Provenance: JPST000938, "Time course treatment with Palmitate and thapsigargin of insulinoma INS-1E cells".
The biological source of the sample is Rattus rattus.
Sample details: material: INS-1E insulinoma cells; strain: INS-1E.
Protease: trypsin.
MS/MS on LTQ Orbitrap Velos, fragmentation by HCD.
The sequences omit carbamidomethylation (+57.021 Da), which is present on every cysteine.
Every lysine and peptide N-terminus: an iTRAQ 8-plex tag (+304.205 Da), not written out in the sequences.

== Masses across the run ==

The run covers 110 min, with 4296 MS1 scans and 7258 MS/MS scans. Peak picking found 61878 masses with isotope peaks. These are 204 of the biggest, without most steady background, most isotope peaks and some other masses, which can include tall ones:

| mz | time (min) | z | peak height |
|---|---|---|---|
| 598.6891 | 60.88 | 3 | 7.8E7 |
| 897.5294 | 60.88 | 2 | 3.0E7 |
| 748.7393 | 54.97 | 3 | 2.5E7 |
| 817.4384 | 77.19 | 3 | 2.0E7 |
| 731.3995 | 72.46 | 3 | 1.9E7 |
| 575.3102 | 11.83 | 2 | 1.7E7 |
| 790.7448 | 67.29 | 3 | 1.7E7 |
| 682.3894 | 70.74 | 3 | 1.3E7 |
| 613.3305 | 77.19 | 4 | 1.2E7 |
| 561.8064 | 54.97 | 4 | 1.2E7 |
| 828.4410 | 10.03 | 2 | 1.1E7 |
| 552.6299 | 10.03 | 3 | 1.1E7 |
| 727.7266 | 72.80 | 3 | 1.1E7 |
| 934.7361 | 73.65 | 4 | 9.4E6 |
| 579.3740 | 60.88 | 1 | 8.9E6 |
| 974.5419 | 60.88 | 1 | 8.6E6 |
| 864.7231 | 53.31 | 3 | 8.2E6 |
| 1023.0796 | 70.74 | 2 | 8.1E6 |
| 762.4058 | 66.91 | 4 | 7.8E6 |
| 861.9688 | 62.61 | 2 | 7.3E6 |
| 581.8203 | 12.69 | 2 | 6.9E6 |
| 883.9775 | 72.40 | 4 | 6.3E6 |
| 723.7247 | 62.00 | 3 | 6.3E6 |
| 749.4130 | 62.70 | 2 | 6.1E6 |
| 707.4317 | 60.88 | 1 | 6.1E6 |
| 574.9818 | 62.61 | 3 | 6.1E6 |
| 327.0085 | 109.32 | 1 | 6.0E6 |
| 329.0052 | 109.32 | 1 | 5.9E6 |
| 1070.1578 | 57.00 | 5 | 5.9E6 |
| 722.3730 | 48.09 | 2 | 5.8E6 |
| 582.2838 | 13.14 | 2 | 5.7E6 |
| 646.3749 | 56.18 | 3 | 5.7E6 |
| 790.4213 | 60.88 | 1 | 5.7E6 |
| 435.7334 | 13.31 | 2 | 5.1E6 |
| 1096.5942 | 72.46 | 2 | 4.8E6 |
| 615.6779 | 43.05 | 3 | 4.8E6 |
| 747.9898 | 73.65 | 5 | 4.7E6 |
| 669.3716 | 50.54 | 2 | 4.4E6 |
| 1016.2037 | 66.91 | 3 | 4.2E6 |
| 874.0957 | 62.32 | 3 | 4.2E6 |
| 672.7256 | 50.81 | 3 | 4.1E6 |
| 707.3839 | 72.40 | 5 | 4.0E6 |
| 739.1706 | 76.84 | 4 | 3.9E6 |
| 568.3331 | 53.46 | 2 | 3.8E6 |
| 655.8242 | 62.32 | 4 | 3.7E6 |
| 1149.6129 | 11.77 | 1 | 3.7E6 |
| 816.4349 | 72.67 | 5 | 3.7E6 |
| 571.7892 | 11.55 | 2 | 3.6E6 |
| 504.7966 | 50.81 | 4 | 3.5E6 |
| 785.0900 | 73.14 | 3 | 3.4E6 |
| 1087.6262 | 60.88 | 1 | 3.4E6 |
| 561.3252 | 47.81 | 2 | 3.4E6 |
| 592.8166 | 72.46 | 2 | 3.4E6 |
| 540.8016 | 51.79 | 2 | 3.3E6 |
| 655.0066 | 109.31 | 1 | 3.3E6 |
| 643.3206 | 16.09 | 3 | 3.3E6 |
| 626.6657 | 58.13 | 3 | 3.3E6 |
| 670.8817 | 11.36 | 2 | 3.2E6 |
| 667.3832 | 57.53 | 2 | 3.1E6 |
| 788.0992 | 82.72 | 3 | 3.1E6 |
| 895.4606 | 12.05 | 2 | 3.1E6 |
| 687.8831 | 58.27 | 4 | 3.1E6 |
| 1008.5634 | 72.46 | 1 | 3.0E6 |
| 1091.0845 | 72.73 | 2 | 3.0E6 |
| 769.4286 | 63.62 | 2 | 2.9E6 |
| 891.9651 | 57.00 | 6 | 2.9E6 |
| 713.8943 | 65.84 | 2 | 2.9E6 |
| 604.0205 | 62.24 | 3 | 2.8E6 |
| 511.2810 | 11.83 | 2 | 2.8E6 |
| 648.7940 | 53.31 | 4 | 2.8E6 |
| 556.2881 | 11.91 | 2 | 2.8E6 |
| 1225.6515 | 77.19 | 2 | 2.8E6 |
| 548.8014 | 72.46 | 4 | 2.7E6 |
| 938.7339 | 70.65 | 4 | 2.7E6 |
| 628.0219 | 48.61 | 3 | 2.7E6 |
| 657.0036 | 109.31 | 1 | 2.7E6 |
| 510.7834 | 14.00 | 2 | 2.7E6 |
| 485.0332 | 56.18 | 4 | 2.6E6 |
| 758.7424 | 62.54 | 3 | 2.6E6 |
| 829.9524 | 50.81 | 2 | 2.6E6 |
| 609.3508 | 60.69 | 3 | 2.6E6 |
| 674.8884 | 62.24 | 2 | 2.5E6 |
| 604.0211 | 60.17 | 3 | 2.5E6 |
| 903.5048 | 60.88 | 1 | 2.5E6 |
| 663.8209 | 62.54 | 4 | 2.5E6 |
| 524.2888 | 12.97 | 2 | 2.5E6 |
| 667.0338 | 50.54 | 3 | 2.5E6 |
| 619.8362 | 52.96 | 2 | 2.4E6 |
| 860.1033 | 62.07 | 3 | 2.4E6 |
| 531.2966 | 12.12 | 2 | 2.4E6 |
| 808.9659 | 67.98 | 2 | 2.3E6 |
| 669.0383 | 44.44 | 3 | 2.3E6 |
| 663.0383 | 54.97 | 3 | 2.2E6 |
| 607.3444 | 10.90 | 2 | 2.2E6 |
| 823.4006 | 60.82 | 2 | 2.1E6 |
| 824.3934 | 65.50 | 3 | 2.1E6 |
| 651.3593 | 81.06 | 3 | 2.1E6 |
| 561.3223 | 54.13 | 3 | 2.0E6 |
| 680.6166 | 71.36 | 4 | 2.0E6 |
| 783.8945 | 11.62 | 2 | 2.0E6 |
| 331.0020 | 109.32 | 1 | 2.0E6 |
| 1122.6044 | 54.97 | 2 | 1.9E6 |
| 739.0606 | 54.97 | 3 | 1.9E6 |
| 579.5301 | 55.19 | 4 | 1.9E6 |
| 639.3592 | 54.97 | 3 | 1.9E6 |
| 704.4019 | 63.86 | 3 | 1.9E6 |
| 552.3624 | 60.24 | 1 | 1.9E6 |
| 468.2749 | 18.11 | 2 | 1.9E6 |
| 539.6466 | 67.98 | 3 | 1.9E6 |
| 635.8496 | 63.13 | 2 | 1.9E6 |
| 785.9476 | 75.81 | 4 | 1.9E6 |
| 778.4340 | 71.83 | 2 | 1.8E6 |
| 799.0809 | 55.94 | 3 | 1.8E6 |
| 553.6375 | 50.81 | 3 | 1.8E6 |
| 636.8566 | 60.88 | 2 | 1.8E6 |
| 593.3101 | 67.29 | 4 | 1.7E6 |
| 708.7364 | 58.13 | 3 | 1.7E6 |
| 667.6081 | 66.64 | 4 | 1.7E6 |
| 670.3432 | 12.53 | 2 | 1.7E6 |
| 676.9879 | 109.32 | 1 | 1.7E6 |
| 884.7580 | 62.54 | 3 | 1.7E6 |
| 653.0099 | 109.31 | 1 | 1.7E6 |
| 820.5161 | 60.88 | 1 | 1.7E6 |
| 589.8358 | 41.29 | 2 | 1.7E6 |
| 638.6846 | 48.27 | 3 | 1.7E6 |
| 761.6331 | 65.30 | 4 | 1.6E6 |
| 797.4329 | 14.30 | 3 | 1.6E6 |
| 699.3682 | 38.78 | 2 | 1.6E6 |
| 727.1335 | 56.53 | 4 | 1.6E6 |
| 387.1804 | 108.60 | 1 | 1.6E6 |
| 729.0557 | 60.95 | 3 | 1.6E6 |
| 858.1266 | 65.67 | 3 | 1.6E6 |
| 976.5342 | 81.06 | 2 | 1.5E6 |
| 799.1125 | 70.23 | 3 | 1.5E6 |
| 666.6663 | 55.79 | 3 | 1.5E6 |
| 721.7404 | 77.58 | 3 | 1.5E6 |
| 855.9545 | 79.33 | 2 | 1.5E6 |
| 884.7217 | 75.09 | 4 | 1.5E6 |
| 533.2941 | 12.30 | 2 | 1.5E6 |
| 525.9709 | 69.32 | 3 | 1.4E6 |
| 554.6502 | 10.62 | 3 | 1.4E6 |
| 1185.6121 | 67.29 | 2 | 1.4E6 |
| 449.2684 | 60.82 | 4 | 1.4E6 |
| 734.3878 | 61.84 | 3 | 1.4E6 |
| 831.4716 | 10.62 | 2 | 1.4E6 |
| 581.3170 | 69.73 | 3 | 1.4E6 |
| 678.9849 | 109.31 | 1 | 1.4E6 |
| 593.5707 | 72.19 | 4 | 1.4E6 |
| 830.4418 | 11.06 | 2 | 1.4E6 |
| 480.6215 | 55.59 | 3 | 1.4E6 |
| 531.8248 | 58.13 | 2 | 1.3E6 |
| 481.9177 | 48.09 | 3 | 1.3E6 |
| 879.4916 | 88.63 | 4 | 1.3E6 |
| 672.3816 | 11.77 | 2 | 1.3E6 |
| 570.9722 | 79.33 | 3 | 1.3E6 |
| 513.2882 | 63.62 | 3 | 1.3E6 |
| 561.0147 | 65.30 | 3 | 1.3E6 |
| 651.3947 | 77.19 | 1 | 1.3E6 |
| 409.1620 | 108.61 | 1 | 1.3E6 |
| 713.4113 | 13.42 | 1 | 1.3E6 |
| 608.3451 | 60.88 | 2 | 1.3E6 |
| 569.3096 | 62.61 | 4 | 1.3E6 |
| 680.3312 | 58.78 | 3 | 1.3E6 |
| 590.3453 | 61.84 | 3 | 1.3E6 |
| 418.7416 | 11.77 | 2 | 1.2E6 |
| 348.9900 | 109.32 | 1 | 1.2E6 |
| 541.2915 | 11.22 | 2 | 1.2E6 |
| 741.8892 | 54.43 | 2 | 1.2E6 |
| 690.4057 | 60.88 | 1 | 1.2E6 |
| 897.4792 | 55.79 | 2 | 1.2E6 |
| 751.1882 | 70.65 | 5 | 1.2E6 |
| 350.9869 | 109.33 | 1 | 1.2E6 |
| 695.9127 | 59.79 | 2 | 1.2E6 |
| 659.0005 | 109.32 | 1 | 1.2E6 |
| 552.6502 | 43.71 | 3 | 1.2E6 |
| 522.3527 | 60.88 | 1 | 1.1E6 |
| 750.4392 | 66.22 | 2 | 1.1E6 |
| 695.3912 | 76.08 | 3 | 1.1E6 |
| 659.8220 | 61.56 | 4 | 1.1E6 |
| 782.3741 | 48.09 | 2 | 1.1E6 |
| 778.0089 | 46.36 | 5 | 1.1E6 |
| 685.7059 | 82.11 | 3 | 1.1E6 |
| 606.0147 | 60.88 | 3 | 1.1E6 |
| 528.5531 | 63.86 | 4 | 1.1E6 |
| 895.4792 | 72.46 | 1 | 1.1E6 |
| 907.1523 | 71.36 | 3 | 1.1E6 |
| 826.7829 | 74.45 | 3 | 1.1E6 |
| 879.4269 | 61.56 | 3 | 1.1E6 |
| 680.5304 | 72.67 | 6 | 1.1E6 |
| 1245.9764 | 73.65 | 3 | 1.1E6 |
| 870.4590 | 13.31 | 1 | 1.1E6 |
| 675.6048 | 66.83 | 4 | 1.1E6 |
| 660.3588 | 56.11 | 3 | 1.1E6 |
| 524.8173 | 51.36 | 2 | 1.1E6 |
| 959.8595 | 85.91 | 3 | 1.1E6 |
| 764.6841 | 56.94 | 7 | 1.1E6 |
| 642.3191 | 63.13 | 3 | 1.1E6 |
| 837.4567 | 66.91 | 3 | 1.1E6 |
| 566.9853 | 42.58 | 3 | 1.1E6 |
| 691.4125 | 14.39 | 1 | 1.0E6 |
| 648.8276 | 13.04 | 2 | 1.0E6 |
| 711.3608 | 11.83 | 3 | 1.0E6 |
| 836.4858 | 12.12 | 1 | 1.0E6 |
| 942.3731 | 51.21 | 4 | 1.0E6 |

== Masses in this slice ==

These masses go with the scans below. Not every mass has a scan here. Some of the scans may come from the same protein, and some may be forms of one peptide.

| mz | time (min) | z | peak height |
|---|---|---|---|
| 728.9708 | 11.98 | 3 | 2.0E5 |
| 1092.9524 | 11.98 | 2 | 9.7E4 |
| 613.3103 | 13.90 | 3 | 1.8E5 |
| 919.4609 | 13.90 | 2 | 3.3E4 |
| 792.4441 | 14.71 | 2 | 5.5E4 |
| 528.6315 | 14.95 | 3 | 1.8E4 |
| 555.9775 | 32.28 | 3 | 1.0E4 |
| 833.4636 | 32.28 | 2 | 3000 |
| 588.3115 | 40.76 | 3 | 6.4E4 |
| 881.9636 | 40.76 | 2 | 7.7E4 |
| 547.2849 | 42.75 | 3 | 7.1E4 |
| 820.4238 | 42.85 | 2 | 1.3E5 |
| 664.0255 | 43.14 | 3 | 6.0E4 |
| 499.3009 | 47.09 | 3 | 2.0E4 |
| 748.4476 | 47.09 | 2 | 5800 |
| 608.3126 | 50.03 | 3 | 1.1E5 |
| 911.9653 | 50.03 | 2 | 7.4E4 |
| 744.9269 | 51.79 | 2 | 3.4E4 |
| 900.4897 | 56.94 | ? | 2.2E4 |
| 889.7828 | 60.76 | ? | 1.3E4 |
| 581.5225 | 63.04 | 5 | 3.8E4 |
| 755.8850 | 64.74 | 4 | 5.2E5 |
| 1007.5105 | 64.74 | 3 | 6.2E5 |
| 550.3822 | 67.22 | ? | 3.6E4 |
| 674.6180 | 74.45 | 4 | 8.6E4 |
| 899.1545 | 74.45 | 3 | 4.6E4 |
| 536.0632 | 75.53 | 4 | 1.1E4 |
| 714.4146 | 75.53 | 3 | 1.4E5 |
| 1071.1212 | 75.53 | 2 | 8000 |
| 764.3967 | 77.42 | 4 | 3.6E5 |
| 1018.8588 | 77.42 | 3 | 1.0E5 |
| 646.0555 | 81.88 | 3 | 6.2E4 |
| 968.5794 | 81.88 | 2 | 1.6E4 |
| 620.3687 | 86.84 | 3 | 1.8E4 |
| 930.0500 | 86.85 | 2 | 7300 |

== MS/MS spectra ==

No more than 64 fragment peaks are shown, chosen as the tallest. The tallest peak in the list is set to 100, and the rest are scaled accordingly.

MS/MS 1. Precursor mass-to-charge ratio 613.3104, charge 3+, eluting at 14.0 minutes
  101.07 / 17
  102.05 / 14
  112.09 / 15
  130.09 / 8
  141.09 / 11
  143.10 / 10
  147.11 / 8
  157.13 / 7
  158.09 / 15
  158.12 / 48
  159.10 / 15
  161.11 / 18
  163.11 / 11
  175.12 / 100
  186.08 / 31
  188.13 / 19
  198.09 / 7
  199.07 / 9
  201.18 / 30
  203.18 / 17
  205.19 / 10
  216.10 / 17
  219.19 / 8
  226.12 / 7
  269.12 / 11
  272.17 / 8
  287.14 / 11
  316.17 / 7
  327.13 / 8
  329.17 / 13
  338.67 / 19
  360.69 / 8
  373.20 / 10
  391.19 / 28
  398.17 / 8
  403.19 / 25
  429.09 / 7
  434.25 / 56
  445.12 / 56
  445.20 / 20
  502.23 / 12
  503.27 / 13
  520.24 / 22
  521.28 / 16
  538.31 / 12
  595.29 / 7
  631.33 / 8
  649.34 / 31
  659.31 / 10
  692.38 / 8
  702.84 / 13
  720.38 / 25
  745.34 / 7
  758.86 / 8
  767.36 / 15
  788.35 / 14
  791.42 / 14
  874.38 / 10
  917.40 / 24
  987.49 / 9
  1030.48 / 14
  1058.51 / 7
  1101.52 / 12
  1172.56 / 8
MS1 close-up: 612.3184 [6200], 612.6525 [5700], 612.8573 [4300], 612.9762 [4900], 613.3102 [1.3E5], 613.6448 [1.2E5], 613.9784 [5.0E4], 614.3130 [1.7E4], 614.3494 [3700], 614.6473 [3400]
Matches:
1. ESQAALEERESER (99%)
Explained peaks:
mz,ion
175.12,y1
434.25,b1
649.34,b3
391.19,y3
720.38,b4
403.19,y6(2+)
917.40,y7-NH3
520.24,y4
338.67,y5(2+)
216.10,internal SQ
101.07,Q immonium
521.28,b2
158.09,y1-NH3
112.09,R-NH3 immonium
791.42,b5
788.35,y6-NH3
102.05,E immonium
1030.48,y8-NH3
702.84,y12(2+)
503.27,b2-H2O
1101.52,y9-NH3
502.23,y4-H2O
287.14,y2-NH3
1172.56,y10-NH3
631.33,b3-H2O
198.09,internal SQ-H2O
595.29,y10(2+)

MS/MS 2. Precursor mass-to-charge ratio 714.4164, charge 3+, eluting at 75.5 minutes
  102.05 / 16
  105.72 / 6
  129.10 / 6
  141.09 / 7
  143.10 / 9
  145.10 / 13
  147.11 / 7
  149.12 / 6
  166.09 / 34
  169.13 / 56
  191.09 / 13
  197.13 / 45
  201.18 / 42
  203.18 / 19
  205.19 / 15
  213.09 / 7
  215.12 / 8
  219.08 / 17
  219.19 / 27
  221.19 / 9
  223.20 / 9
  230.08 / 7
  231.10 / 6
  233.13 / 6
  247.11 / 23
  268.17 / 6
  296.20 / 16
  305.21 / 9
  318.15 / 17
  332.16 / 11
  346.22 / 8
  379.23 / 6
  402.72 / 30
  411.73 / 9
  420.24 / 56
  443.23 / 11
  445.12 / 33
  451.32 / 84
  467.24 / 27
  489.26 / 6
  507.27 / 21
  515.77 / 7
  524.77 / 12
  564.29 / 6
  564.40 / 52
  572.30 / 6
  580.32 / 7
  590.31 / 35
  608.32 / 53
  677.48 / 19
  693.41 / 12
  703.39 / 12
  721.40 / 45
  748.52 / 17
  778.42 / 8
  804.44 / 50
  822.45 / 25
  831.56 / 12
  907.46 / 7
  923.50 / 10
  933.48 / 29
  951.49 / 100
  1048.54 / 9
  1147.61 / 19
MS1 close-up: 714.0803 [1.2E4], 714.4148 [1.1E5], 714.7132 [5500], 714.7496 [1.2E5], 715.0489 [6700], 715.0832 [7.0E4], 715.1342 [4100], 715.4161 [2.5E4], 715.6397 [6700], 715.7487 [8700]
Matches:
1. DSTLTEPVVM[Oxidation]ALLK (99%)
Explained peaks:
mz,ion
951.49,b6
451.32,y1
420.24,b1
169.13,internal PV-CO
608.32,b3
564.40,y2
804.44,b5-H2O
197.13,internal PV
721.40,b4
590.31,b3-H2O
933.48,b6-H2O
822.45,b5
247.11,internal VM[Oxidation]
507.27,b2
677.48,y3
1147.61,b8
219.08,internal M[Oxidation]A
318.15,internal VM[Oxidation]A
748.52,y4
296.20,internal PVV
102.05,E immonium
191.09,internal M[Oxidation]A-CO
703.39,b4-H2O
831.56,y5-CH4SO
693.41,a4
332.16,internal M[Oxidation]AL
443.23,internal PVVM[Oxidation]
923.50,a6
305.21,cleaved tag
1048.54,b7
580.32,a3
213.09,internal TE-H2O
489.26,b2-H2O
231.10,internal TE

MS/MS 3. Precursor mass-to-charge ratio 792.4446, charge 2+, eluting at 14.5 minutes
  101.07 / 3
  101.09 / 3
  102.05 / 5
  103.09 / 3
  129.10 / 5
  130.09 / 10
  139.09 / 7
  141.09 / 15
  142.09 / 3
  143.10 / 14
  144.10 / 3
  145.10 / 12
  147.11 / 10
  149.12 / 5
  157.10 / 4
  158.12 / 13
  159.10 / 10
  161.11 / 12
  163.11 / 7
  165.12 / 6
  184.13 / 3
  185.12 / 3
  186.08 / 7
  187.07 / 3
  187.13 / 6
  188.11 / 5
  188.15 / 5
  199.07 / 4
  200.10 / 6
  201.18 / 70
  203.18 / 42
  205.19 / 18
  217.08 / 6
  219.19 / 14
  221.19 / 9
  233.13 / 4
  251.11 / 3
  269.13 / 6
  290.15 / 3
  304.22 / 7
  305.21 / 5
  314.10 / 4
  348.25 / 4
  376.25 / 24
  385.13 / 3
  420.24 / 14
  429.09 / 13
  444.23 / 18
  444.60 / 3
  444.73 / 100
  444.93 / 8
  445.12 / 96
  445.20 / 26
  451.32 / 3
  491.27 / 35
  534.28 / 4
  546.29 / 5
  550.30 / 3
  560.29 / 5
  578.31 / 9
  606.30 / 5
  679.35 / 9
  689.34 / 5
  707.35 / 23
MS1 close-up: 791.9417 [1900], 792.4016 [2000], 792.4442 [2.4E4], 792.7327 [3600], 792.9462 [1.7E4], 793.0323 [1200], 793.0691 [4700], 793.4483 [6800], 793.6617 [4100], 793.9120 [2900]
Matches:
1. ADSEVAQAGK (90%)
Explained peaks:
mz,ion
491.27,b2
376.25,b1
707.35,b4
578.31,b3
679.35,a4
102.05,E immonium
689.34,b4-H2O
305.21,cleaved tag
560.29,b3-H2O
348.25,a1
451.32,y1
550.30,a3
101.07,Q immonium

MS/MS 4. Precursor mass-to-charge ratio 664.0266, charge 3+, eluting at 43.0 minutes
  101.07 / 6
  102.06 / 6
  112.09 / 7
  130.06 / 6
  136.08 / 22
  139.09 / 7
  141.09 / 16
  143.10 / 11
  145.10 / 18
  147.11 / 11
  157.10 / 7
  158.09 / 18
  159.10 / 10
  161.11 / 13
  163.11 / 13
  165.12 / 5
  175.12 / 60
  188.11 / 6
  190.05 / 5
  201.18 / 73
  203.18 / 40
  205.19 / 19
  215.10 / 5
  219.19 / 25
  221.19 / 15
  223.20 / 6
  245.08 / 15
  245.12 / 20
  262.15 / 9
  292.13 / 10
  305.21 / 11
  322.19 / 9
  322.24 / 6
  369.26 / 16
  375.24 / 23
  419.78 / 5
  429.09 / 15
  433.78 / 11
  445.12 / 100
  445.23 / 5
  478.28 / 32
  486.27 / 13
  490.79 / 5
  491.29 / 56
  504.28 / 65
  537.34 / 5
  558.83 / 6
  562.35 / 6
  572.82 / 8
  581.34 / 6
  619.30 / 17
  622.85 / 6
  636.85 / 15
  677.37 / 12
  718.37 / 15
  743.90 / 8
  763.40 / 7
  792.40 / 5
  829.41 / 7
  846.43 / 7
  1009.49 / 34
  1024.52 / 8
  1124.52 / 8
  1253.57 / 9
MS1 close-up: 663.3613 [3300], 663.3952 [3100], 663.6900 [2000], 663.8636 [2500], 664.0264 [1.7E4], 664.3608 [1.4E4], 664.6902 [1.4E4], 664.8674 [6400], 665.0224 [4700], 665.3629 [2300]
Matches:
1. KEDYQVDELSR (99%)
Explained peaks:
mz,ion
504.28,y4
175.12,y1
491.29,b3(2+)
1009.49,y8
375.24,y3
136.08,Y immonium
245.12,y2-NH3
158.09,y1-NH3
619.30,y5
369.26,b1(2+)
636.85,b5(2+)
245.08,internal ED
718.37,y6
486.27,y4-H2O
433.78,b2(2+)
305.21,cleaved tag
292.13,internal YQ
262.15,y2
1253.57,y10
743.90,b7(2+)
1124.52,y9
572.82,b4(2+)
112.09,R-NH3 immonium
846.43,y7
829.41,y7-NH3
101.07,Q immonium
102.06,E immonium
215.10,internal VD

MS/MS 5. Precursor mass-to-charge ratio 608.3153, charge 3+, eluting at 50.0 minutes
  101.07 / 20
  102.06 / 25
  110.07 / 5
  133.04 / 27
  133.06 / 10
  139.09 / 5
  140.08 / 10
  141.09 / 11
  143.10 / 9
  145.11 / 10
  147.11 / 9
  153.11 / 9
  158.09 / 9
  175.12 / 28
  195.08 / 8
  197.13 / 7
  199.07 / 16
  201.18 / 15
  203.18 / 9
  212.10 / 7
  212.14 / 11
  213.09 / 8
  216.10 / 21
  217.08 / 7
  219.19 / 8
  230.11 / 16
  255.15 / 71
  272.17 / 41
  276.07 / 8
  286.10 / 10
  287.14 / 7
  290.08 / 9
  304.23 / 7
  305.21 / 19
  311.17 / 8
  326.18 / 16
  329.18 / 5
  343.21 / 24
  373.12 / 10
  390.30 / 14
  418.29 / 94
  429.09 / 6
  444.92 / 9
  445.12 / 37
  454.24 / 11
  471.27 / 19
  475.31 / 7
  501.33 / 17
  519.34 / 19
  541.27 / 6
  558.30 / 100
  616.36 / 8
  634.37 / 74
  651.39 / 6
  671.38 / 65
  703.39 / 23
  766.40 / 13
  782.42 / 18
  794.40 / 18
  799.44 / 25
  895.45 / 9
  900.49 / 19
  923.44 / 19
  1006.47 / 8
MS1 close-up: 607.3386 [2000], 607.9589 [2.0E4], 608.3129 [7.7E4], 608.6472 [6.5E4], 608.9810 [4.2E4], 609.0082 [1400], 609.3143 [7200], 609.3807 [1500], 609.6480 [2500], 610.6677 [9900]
Matches:
1. LTDCETQLSQAPR (99%)
Explained peaks:
mz,ion
558.30,y5
418.29,b1
634.37,b3
255.15,y2-NH3
671.38,y6
272.17,y2
175.12,y1
133.04,C(cam) immonium
799.44,y7
102.06,E immonium
343.21,y3
216.10,internal SQ
101.07,Q immonium
471.27,y4
305.21,cleaved tag
900.49,y8
923.44,b5
519.34,b2
782.42,y7-NH3
794.40,b4
501.33,b2-H2O
326.18,y3-NH3
199.07,internal TD-H2O
230.11,internal TQ
390.30,a1
766.40,a4
454.24,y4-NH3
158.09,y1-NH3
895.45,a5
290.08,internal CE
616.36,b3-H2O
311.17,internal QLS-H2O
276.07,internal DC
1006.47,b6-H2O
212.10,internal TQ-H2O
217.08,internal TD
287.14,internal SQA
541.27,y5-NH3
329.18,internal QLS

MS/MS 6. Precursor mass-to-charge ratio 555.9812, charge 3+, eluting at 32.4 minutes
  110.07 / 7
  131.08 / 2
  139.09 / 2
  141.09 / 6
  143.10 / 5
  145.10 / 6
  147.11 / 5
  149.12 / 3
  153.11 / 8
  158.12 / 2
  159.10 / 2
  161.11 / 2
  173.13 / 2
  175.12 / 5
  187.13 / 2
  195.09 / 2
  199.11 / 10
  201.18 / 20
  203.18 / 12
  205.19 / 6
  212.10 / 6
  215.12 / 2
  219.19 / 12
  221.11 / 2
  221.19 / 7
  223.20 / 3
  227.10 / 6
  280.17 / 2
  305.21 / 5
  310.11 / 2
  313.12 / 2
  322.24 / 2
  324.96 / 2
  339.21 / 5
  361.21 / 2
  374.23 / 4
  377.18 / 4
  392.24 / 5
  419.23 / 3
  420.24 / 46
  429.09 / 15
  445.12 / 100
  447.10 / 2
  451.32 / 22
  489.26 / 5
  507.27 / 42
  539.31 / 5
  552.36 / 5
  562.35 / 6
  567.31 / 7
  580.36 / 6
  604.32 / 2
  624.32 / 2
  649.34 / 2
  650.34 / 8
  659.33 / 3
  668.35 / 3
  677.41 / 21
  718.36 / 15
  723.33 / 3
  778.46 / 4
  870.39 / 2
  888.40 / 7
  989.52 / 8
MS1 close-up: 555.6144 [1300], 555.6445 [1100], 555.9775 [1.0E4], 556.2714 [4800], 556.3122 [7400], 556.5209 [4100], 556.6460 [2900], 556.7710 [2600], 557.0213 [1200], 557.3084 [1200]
Matches:
1. SDPNLSAPEK (99%)
Explained peaks:
mz,ion
507.27,b2
451.32,y1
677.41,y3
718.36,b4
989.52,b7
580.36,y2
562.35,y2-H2O
339.21,y3(2+)
305.21,cleaved tag
392.24,b1
489.26,b2-H2O
604.32,b3

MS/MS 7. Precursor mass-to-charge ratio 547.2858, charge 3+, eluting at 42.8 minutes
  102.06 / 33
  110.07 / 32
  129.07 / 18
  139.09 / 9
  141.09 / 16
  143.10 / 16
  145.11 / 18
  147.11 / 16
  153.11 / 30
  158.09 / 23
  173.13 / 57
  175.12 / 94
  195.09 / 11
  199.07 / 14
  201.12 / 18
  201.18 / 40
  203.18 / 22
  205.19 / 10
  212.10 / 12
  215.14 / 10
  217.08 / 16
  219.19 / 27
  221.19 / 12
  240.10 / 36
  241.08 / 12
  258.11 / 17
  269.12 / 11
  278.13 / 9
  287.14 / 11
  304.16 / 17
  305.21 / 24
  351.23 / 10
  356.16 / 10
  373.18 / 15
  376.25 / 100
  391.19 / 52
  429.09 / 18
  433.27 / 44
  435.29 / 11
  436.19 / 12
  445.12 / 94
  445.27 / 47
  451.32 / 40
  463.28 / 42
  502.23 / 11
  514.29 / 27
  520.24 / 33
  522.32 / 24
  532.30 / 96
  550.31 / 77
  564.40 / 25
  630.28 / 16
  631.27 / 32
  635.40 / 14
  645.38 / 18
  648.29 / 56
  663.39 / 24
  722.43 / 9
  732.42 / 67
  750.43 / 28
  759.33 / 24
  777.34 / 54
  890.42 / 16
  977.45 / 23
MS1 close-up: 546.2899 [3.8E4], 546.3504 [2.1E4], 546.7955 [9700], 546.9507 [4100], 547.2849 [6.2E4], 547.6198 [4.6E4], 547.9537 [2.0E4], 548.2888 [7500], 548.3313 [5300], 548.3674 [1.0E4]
Matches:
1. ASSLSLEQESER (99%)
Explained peaks:
mz,ion
376.25,b1
532.30,b3-H2O
175.12,y1
550.31,b3
732.42,b5-H2O
173.13,internal SL-CO
648.29,y5
777.34,y6
391.19,y3
445.27,b2-H2O
463.28,b2
240.10,internal EQ-H2O
520.24,y4
102.06,E immonium
631.27,y5-NH3
750.43,b5
663.39,b4
759.33,y6-H2O
305.21,cleaved tag
522.32,a3
158.09,y1-NH3
977.45,y8
201.12,internal SL
645.38,b4-H2O
304.16,y2
258.11,internal EQ
890.42,y7
630.28,y5-H2O
217.08,internal ES
373.18,y3-H2O
635.40,a4
199.07,internal ES-H2O
502.23,y4-H2O
435.29,a2
287.14,y2-NH3
722.43,a5

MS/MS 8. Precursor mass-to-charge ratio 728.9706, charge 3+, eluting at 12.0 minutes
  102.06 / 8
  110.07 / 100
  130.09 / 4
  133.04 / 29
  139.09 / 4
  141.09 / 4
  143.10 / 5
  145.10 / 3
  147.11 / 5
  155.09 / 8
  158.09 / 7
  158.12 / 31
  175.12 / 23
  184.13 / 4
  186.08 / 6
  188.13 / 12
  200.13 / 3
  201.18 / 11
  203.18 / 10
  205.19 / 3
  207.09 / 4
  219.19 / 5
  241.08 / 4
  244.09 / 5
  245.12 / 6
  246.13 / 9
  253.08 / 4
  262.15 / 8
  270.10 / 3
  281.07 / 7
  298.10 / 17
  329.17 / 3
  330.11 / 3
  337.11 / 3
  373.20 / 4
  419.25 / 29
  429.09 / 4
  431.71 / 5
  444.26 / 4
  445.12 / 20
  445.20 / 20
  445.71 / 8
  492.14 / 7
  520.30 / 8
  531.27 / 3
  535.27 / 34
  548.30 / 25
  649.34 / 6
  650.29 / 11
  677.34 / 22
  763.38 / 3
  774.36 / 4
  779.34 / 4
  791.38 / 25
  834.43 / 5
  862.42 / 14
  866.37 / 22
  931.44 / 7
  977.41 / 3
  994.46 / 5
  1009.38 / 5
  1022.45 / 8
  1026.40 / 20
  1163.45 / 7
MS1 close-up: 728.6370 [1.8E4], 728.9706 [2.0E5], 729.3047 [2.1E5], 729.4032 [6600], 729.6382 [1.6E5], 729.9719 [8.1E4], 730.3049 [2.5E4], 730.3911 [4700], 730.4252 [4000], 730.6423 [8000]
Matches:
1. NEENACHCSEDCLSR (99%)
Explained peaks:
mz,ion
110.07,H immonium
535.27,y4
419.25,b1
133.04,C(cam) immonium
791.38,b4
548.30,b2
175.12,y1
866.37,y7
677.34,b3
1026.40,y8
298.10,internal CH
862.42,b5
650.29,y5
520.30,a2
262.15,y2
102.06,E immonium
1022.45,b6
158.09,y1-NH3
492.14,internal CSED
1163.45,y9
649.34,a3
245.12,y2-NH3
1009.38,y8-NH3
244.09,internal EN
994.46,a6
834.43,a5
779.34,y6
774.36,b4-NH3
763.38,a4
531.27,b2-NH3
270.10,internal CH-CO

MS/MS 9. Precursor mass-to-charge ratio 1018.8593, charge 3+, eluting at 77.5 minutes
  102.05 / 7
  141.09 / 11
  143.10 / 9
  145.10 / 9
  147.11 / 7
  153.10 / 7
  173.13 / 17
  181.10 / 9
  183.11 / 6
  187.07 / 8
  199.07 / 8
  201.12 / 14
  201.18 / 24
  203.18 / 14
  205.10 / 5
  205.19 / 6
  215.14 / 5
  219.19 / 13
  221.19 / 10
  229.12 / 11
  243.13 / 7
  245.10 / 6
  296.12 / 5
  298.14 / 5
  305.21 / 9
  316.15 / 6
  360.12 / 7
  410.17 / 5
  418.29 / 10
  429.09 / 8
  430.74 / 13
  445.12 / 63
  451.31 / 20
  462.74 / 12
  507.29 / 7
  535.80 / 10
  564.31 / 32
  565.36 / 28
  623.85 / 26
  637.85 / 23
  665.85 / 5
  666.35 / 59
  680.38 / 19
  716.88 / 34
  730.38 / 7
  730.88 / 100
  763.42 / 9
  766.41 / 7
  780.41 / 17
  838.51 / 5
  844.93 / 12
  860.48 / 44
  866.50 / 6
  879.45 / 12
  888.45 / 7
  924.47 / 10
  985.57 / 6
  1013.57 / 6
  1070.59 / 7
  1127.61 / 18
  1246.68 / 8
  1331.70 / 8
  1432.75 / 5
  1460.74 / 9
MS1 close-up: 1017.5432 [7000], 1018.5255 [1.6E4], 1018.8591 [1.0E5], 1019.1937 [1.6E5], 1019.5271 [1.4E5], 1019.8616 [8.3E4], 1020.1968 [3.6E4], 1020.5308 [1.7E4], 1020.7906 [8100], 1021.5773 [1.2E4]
Matches:
1. IREYFGGFGEVESIELPM[Oxidation]DNK (99%)
Explained peaks:
mz,ion
730.88,b10(2+)
666.35,b9(2+)
860.48,y5-CH4SO
564.31,b7(2+)
565.36,y2
637.85,b8(2+)
451.31,y1
680.38,y3
1127.61,b7
780.41,b11(2+)
173.13,internal SI-CO
201.12,internal SI
430.74,y5-CH4SO(2+)
462.74,y5(2+)
844.93,b12(2+)
879.45,b13-H2O(2+)
229.12,internal EV
535.80,b6(2+)
418.29,b1
924.47,y5
763.42,y4-CH4SO
305.21,cleaved tag
1460.74,b10
187.07,internal GE
1331.70,b9
507.29,b5(2+)
102.05,E immonium
243.13,internal IE
1070.59,b6
888.45,b13(2+)
360.12,internal PM[Oxidation]D
1013.57,b5
245.10,internal PM[Oxidation]
985.57,a5
183.11,internal SI-H2O
316.15,internal VES
866.50,b4
838.51,a4
298.14,internal VES-H2O
215.14,internal IE-CO
1432.75,a10
205.10,internal FG

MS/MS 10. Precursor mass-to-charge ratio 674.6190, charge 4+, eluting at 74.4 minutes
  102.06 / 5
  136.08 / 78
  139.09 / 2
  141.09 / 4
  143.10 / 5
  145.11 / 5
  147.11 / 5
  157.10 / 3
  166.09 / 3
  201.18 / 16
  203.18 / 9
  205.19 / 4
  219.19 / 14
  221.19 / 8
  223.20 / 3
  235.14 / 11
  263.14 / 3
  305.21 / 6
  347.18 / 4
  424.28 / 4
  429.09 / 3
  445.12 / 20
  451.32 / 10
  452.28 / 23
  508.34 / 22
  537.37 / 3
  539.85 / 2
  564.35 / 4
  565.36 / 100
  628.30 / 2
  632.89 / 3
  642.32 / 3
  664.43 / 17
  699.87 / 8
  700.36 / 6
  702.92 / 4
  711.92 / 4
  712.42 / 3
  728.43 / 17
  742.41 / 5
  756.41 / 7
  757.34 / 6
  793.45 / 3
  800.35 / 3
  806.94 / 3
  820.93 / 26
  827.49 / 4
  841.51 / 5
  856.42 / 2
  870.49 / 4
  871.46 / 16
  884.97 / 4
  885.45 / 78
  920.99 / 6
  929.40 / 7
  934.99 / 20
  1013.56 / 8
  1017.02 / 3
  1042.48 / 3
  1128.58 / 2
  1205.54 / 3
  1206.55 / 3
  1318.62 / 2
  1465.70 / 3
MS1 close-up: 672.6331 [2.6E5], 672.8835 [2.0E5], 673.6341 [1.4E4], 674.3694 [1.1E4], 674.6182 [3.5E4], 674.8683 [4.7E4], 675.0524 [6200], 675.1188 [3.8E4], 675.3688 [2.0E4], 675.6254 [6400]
Matches:
1. FLYLGDDRNIEEVYVGGK (99%)
Explained peaks:
mz,ion
565.36,b2
885.45,b12(2+)
136.08,Y immonium
820.93,b11(2+)
452.28,b1
508.34,y2
934.99,b13(2+)
728.43,b3
664.43,y4
235.14,internal VY-CO
451.32,y1
699.87,b9(2+)
1013.56,b6
756.41,b10(2+)
700.36,b9(2+) isotope
305.21,cleaved tag
102.06,E immonium
841.51,b4
424.28,a1
827.49,y5
263.14,internal VY
157.10,internal VG
537.37,a2
1128.58,b7

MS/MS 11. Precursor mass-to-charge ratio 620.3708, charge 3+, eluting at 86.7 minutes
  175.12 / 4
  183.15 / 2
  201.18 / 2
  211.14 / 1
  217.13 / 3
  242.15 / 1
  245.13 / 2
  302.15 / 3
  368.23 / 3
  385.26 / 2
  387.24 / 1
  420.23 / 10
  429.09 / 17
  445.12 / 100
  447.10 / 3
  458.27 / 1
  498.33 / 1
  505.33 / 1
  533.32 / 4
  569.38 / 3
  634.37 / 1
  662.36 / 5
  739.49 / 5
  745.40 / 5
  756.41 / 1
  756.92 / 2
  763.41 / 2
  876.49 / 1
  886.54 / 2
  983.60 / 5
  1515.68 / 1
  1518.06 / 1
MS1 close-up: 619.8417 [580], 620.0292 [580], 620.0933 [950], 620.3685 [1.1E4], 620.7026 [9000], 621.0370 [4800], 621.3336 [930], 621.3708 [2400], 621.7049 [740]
Matches:
1. DLETLPFGIALPIR (99%)
Explained peaks:
mz,ion
420.23,b1
739.49,y7
745.40,b4-H2O
983.60,y9
662.36,b3
533.32,b2
175.12,y1
368.23,y3-NH3
302.15,internal PFG
569.38,y5
763.41,b4
385.26,y3
886.54,y8
505.33,a2
242.15,internal GIA
876.49,b5
634.37,a3
498.33,y4

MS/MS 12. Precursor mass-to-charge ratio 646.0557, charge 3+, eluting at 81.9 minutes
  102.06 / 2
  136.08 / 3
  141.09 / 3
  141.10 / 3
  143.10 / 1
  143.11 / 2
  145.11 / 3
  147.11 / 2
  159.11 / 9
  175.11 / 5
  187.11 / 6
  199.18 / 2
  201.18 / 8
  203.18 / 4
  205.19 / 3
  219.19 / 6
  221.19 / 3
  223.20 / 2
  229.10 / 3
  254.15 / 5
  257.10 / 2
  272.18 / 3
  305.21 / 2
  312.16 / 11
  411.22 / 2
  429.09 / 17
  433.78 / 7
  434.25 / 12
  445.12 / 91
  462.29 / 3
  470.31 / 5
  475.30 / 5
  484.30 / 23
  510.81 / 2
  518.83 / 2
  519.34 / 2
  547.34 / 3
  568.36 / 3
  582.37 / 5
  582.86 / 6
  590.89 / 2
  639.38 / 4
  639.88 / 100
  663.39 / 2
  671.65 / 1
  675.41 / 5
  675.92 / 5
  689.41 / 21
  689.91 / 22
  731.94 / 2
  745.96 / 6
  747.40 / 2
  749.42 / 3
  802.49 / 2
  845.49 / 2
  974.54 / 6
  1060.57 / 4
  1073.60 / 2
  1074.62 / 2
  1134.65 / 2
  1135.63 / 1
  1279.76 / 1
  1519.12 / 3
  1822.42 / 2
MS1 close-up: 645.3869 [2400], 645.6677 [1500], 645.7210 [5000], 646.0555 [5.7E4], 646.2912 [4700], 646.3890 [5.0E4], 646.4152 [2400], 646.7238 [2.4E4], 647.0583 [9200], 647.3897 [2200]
Matches:
1. EKTPVDVILASVG (99%)
Explained peaks:
mz,ion
639.88,b6(2+)
484.30,b3(2+)
689.91,b7(2+) isotope
689.41,b7(2+)
434.25,b1
312.16,internal PVD
433.78,b2(2+)
582.86,b5(2+) isotope
745.96,b8(2+)
582.37,b5(2+)
475.30,b3-H2O(2+)
175.11,y2
411.22,internal PVDV
802.49,b9(2+)
102.06,E immonium
305.21,cleaved tag

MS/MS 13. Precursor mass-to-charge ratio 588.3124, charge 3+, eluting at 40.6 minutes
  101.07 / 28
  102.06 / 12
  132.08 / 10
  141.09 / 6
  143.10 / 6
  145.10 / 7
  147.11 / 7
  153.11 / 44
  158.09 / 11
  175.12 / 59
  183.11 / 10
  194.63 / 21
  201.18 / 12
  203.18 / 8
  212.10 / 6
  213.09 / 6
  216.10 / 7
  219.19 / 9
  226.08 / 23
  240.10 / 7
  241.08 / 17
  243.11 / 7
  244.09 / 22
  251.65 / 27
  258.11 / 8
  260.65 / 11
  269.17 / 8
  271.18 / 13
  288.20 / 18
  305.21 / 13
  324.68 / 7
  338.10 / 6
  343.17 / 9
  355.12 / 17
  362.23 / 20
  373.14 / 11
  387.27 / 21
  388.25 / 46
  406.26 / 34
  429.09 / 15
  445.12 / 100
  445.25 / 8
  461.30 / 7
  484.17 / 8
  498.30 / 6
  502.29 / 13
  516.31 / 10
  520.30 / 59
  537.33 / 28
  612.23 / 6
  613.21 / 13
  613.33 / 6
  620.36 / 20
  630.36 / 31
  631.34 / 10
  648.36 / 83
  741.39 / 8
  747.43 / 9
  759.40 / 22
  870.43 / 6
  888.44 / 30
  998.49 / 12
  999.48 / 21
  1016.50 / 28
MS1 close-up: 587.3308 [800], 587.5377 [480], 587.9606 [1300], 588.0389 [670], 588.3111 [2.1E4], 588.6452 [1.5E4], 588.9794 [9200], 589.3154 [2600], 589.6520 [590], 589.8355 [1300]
Matches:
1. TNQVQEENEVLR (99%)
Explained peaks:
mz,ion
648.36,b3
520.30,b2
175.12,y1
406.26,b1
630.36,y5
888.44,y7
1016.50,y8
101.07,Q immonium
226.08,internal EN-H2O
244.09,internal EN
759.40,y6
387.27,y3
999.48,y8-NH3
620.36,a3
288.20,y2
355.12,internal EEN-H2O
502.29,b2-H2O
271.18,y2-NH3
305.21,cleaved tag
998.49,y8-H2O
102.06,E immonium
373.14,internal EEN
158.09,y1-NH3
631.34,b3-NH3
516.31,y4
747.43,b4
343.17,internal NEV
741.39,y6-H2O
258.11,internal QE
216.10,internal EN-CO
240.10,internal QE-H2O
243.11,internal NQ
613.33,y5-NH3
870.43,y7-H2O
498.30,y4-H2O

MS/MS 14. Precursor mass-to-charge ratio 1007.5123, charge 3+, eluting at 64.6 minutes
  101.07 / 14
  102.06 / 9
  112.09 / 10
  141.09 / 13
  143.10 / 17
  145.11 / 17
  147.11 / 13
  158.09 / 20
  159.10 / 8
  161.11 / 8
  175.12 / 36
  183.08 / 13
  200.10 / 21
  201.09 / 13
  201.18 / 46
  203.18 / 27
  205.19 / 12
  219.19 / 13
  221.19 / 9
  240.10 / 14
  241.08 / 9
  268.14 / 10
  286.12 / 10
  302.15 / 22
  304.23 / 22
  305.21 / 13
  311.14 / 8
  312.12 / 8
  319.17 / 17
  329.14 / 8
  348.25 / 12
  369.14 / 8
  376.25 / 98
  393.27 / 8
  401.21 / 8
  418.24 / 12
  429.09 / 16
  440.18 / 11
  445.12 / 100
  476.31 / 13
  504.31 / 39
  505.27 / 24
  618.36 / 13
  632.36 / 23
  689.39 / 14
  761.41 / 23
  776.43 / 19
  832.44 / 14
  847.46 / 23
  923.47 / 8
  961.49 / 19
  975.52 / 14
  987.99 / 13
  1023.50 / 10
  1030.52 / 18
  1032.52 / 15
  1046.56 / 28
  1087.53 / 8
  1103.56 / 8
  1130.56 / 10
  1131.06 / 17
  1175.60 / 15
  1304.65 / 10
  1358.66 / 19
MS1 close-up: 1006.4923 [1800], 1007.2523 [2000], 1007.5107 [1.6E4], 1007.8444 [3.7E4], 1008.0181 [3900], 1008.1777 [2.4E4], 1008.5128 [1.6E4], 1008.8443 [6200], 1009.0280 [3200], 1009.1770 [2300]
Matches:
1. AQQEAEAAQRLSEEEAQASAISVGSR (99%)
Explained peaks:
mz,ion
376.25,b1
504.31,b2
175.12,y1
1046.56,y11
505.27,y5
761.41,b4
632.36,b3
847.46,y9
302.15,y3-NH3
200.10,internal AQ
158.09,y1-NH3
776.43,y8
961.49,b6
1030.52,y20(2+)
319.17,y3
1131.06,y22(2+) isotope
1032.52,b7
1175.60,y12
832.44,b5
101.07,Q immonium
975.52,y10
689.39,y7
987.99,b15(2+)
618.36,y6
183.08,internal EA-H2O
305.21,cleaved tag
476.31,a2
201.09,internal EA
418.24,y4
348.25,a1
1304.65,y13
112.09,R-NH3 immonium
1023.50,b16(2+)
1130.56,y22(2+)
102.06,E immonium
1087.53,b17(2+)
329.14,internal QEA
401.21,y4-NH3
923.47,b14(2+)
1103.56,b8
311.14,internal QEA-H2O

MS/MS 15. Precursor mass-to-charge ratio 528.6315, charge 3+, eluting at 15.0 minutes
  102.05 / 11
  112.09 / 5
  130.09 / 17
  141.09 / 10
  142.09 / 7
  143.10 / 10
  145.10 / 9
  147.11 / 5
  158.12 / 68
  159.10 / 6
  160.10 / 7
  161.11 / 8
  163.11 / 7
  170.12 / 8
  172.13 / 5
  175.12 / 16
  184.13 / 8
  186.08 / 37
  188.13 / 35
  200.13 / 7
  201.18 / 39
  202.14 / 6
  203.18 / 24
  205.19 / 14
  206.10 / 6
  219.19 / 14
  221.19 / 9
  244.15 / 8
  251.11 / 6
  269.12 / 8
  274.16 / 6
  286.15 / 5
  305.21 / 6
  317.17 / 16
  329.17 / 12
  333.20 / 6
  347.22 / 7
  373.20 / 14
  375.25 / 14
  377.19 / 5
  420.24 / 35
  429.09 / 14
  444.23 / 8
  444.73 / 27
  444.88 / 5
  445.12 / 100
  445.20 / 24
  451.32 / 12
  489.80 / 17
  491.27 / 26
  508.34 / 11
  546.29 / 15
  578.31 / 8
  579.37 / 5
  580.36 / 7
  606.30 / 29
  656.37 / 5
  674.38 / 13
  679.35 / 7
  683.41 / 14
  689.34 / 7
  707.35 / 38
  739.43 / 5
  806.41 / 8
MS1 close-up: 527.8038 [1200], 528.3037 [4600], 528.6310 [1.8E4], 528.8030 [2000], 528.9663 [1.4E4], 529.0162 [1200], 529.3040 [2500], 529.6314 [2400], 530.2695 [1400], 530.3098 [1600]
The same neutral mass as scan 3, in a different charge state and at about the same time. Recurring here: scan 3's b2, b3, b4 and y1.
Matches:
1. ADSEVAQAGK (90%)
Explained peaks:
mz,ion
707.35,b4
491.27,b2
451.32,y1
102.05,E immonium
508.34,y2
806.41,b5
578.31,b3
689.34,b4-H2O
679.35,a4
305.21,cleaved tag
579.37,y3

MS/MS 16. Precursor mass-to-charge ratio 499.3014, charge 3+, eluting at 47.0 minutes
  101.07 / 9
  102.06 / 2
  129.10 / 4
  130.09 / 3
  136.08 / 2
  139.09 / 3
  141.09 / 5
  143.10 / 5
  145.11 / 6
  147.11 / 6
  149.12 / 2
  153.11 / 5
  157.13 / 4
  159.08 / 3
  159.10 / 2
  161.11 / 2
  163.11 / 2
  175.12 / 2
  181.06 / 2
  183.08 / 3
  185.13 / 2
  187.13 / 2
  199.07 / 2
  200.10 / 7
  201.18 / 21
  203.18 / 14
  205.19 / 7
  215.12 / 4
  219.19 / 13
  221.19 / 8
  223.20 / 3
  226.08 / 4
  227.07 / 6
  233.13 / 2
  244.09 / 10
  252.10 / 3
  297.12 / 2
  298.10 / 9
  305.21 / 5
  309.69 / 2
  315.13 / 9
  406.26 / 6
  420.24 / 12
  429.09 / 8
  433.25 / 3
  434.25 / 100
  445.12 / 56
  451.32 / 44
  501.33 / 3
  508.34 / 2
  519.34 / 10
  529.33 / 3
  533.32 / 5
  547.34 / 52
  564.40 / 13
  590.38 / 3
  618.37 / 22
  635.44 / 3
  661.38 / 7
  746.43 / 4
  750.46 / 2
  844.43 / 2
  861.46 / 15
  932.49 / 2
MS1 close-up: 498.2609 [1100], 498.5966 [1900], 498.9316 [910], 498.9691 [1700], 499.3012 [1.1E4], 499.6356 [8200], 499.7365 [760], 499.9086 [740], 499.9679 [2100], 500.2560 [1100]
Matches:
1. EIAQDALK (99%)
Explained peaks:
mz,ion
434.25,b1
547.34,b2
451.32,y1
618.37,b3
861.46,b5
564.40,y2
244.09,internal QD
519.34,a2
101.07,Q immonium
315.13,internal AQD
200.10,internal AQ
406.26,a1
305.21,cleaved tag
157.13,internal IA-CO
746.43,b4
635.44,y3
529.33,b2-H2O
590.38,a3
750.46,y4
185.13,internal IA
932.49,b6
844.43,b5-NH3
102.06,E immonium

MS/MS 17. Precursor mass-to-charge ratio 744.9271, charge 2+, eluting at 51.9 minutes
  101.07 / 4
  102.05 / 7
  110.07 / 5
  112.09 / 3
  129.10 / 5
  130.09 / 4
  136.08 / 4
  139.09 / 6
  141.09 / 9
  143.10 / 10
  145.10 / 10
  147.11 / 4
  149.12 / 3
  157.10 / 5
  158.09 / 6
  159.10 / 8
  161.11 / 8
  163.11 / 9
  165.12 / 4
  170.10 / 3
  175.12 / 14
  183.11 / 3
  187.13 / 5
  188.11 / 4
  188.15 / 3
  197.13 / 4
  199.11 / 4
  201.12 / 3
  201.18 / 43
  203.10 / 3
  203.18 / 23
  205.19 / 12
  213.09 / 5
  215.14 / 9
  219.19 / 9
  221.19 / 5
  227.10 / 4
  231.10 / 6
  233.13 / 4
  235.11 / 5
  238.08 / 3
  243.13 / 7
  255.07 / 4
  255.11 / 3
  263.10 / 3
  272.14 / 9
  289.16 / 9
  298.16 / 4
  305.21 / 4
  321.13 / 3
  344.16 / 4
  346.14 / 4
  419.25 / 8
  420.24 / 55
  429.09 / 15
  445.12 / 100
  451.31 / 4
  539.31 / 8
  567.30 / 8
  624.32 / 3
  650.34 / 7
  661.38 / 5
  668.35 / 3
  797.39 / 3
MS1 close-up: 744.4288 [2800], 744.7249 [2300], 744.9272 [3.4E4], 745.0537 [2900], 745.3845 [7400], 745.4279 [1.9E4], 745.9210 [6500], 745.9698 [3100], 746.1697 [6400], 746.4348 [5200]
Matches: no reliable match

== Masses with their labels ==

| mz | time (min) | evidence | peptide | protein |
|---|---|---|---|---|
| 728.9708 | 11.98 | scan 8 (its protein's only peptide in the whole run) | NEENACHCSEDCLSR | Enpp2 (rests on one peptide) |
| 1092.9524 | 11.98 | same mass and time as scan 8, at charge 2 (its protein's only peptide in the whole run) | NEENACHCSEDCLSR | Enpp2 (rests on one peptide) |
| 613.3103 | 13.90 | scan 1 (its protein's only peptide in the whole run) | ESQAALEERESER | Oga (rests on one peptide) |
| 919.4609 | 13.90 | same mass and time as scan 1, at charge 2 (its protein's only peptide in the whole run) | ESQAALEERESER | Oga (rests on one peptide) |
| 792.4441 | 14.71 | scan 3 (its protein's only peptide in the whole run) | ADSEVAQAGK | Trim33 (rests on one peptide) |
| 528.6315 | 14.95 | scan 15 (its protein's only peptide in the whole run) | ADSEVAQAGK | Trim33 (rests on one peptide) |
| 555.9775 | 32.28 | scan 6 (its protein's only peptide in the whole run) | SDPNLSAPEK | Dock4 (rests on one peptide) |
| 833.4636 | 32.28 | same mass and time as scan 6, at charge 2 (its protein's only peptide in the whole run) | SDPNLSAPEK | Dock4 (rests on one peptide) |
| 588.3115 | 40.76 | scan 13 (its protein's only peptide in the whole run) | TNQVQEENEVLR | Wdr91 (rests on one peptide) |
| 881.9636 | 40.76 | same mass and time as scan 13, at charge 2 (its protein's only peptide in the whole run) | TNQVQEENEVLR | Wdr91 (rests on one peptide) |
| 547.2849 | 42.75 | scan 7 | ASSLSLEQESER | Ncapd3 |
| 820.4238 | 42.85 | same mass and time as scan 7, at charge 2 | ASSLSLEQESER | Ncapd3 |
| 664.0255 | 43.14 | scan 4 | KEDYQVDELSR | Ncapd3 |
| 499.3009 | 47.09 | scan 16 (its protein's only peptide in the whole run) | EIAQDALK | Taf6 (rests on one peptide) |
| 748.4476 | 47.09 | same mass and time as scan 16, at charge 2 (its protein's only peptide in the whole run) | EIAQDALK | Taf6 (rests on one peptide) |
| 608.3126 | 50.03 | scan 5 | LTDCETQLSQAPR | Faah |
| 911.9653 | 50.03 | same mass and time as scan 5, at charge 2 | LTDCETQLSQAPR | Faah |
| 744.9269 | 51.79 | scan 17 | unassigned | - |
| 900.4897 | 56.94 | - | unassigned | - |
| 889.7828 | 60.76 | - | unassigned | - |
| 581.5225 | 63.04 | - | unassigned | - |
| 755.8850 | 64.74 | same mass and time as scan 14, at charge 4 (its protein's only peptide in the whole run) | AQQEAEAAQRLSEEEAQASAISVGSR | Tbcb (rests on one peptide) |
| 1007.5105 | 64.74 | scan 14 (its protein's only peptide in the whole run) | AQQEAEAAQRLSEEEAQASAISVGSR | Tbcb (rests on one peptide) |
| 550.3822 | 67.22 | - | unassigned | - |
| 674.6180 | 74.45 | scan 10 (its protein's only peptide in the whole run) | FLYLGDDRNIEEVYVGGK | Gda (rests on one peptide) |
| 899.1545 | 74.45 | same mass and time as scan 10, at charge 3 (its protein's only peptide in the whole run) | FLYLGDDRNIEEVYVGGK | Gda (rests on one peptide) |
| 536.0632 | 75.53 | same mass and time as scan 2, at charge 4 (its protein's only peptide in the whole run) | DSTLTEPVVM[Oxidation]ALLK | Ppp2r5c (rests on one peptide) |
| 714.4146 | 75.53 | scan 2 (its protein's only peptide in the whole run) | DSTLTEPVVM[Oxidation]ALLK | Ppp2r5c (rests on one peptide) |
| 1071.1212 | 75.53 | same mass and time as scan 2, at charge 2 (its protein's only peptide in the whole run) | DSTLTEPVVM[Oxidation]ALLK | Ppp2r5c (rests on one peptide) |
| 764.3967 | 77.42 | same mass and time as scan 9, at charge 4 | IREYFGGFGEVESIELPM[Oxidation]DNK | Hnrnpd |
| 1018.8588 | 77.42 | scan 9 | IREYFGGFGEVESIELPM[Oxidation]DNK | Hnrnpd |
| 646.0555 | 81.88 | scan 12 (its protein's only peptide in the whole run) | EKTPVDVILASVG | Copg2 (rests on one peptide) |
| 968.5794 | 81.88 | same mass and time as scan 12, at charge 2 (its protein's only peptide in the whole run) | EKTPVDVILASVG | Copg2 (rests on one peptide) |
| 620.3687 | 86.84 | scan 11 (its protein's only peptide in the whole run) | DLETLPFGIALPIR | Anapc1 (rests on one peptide) |
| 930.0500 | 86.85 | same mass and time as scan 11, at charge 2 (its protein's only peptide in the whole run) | DLETLPFGIALPIR | Anapc1 (rests on one peptide) |

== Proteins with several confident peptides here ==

- Scans 4 and 7: 2 peptides of Condensin-2 complex subunit D3 (Ncapd3, A0A140UHX3, Rattus norvegicus). These scans cover residues 187-197 and 1390-1401 of its 1497 residues.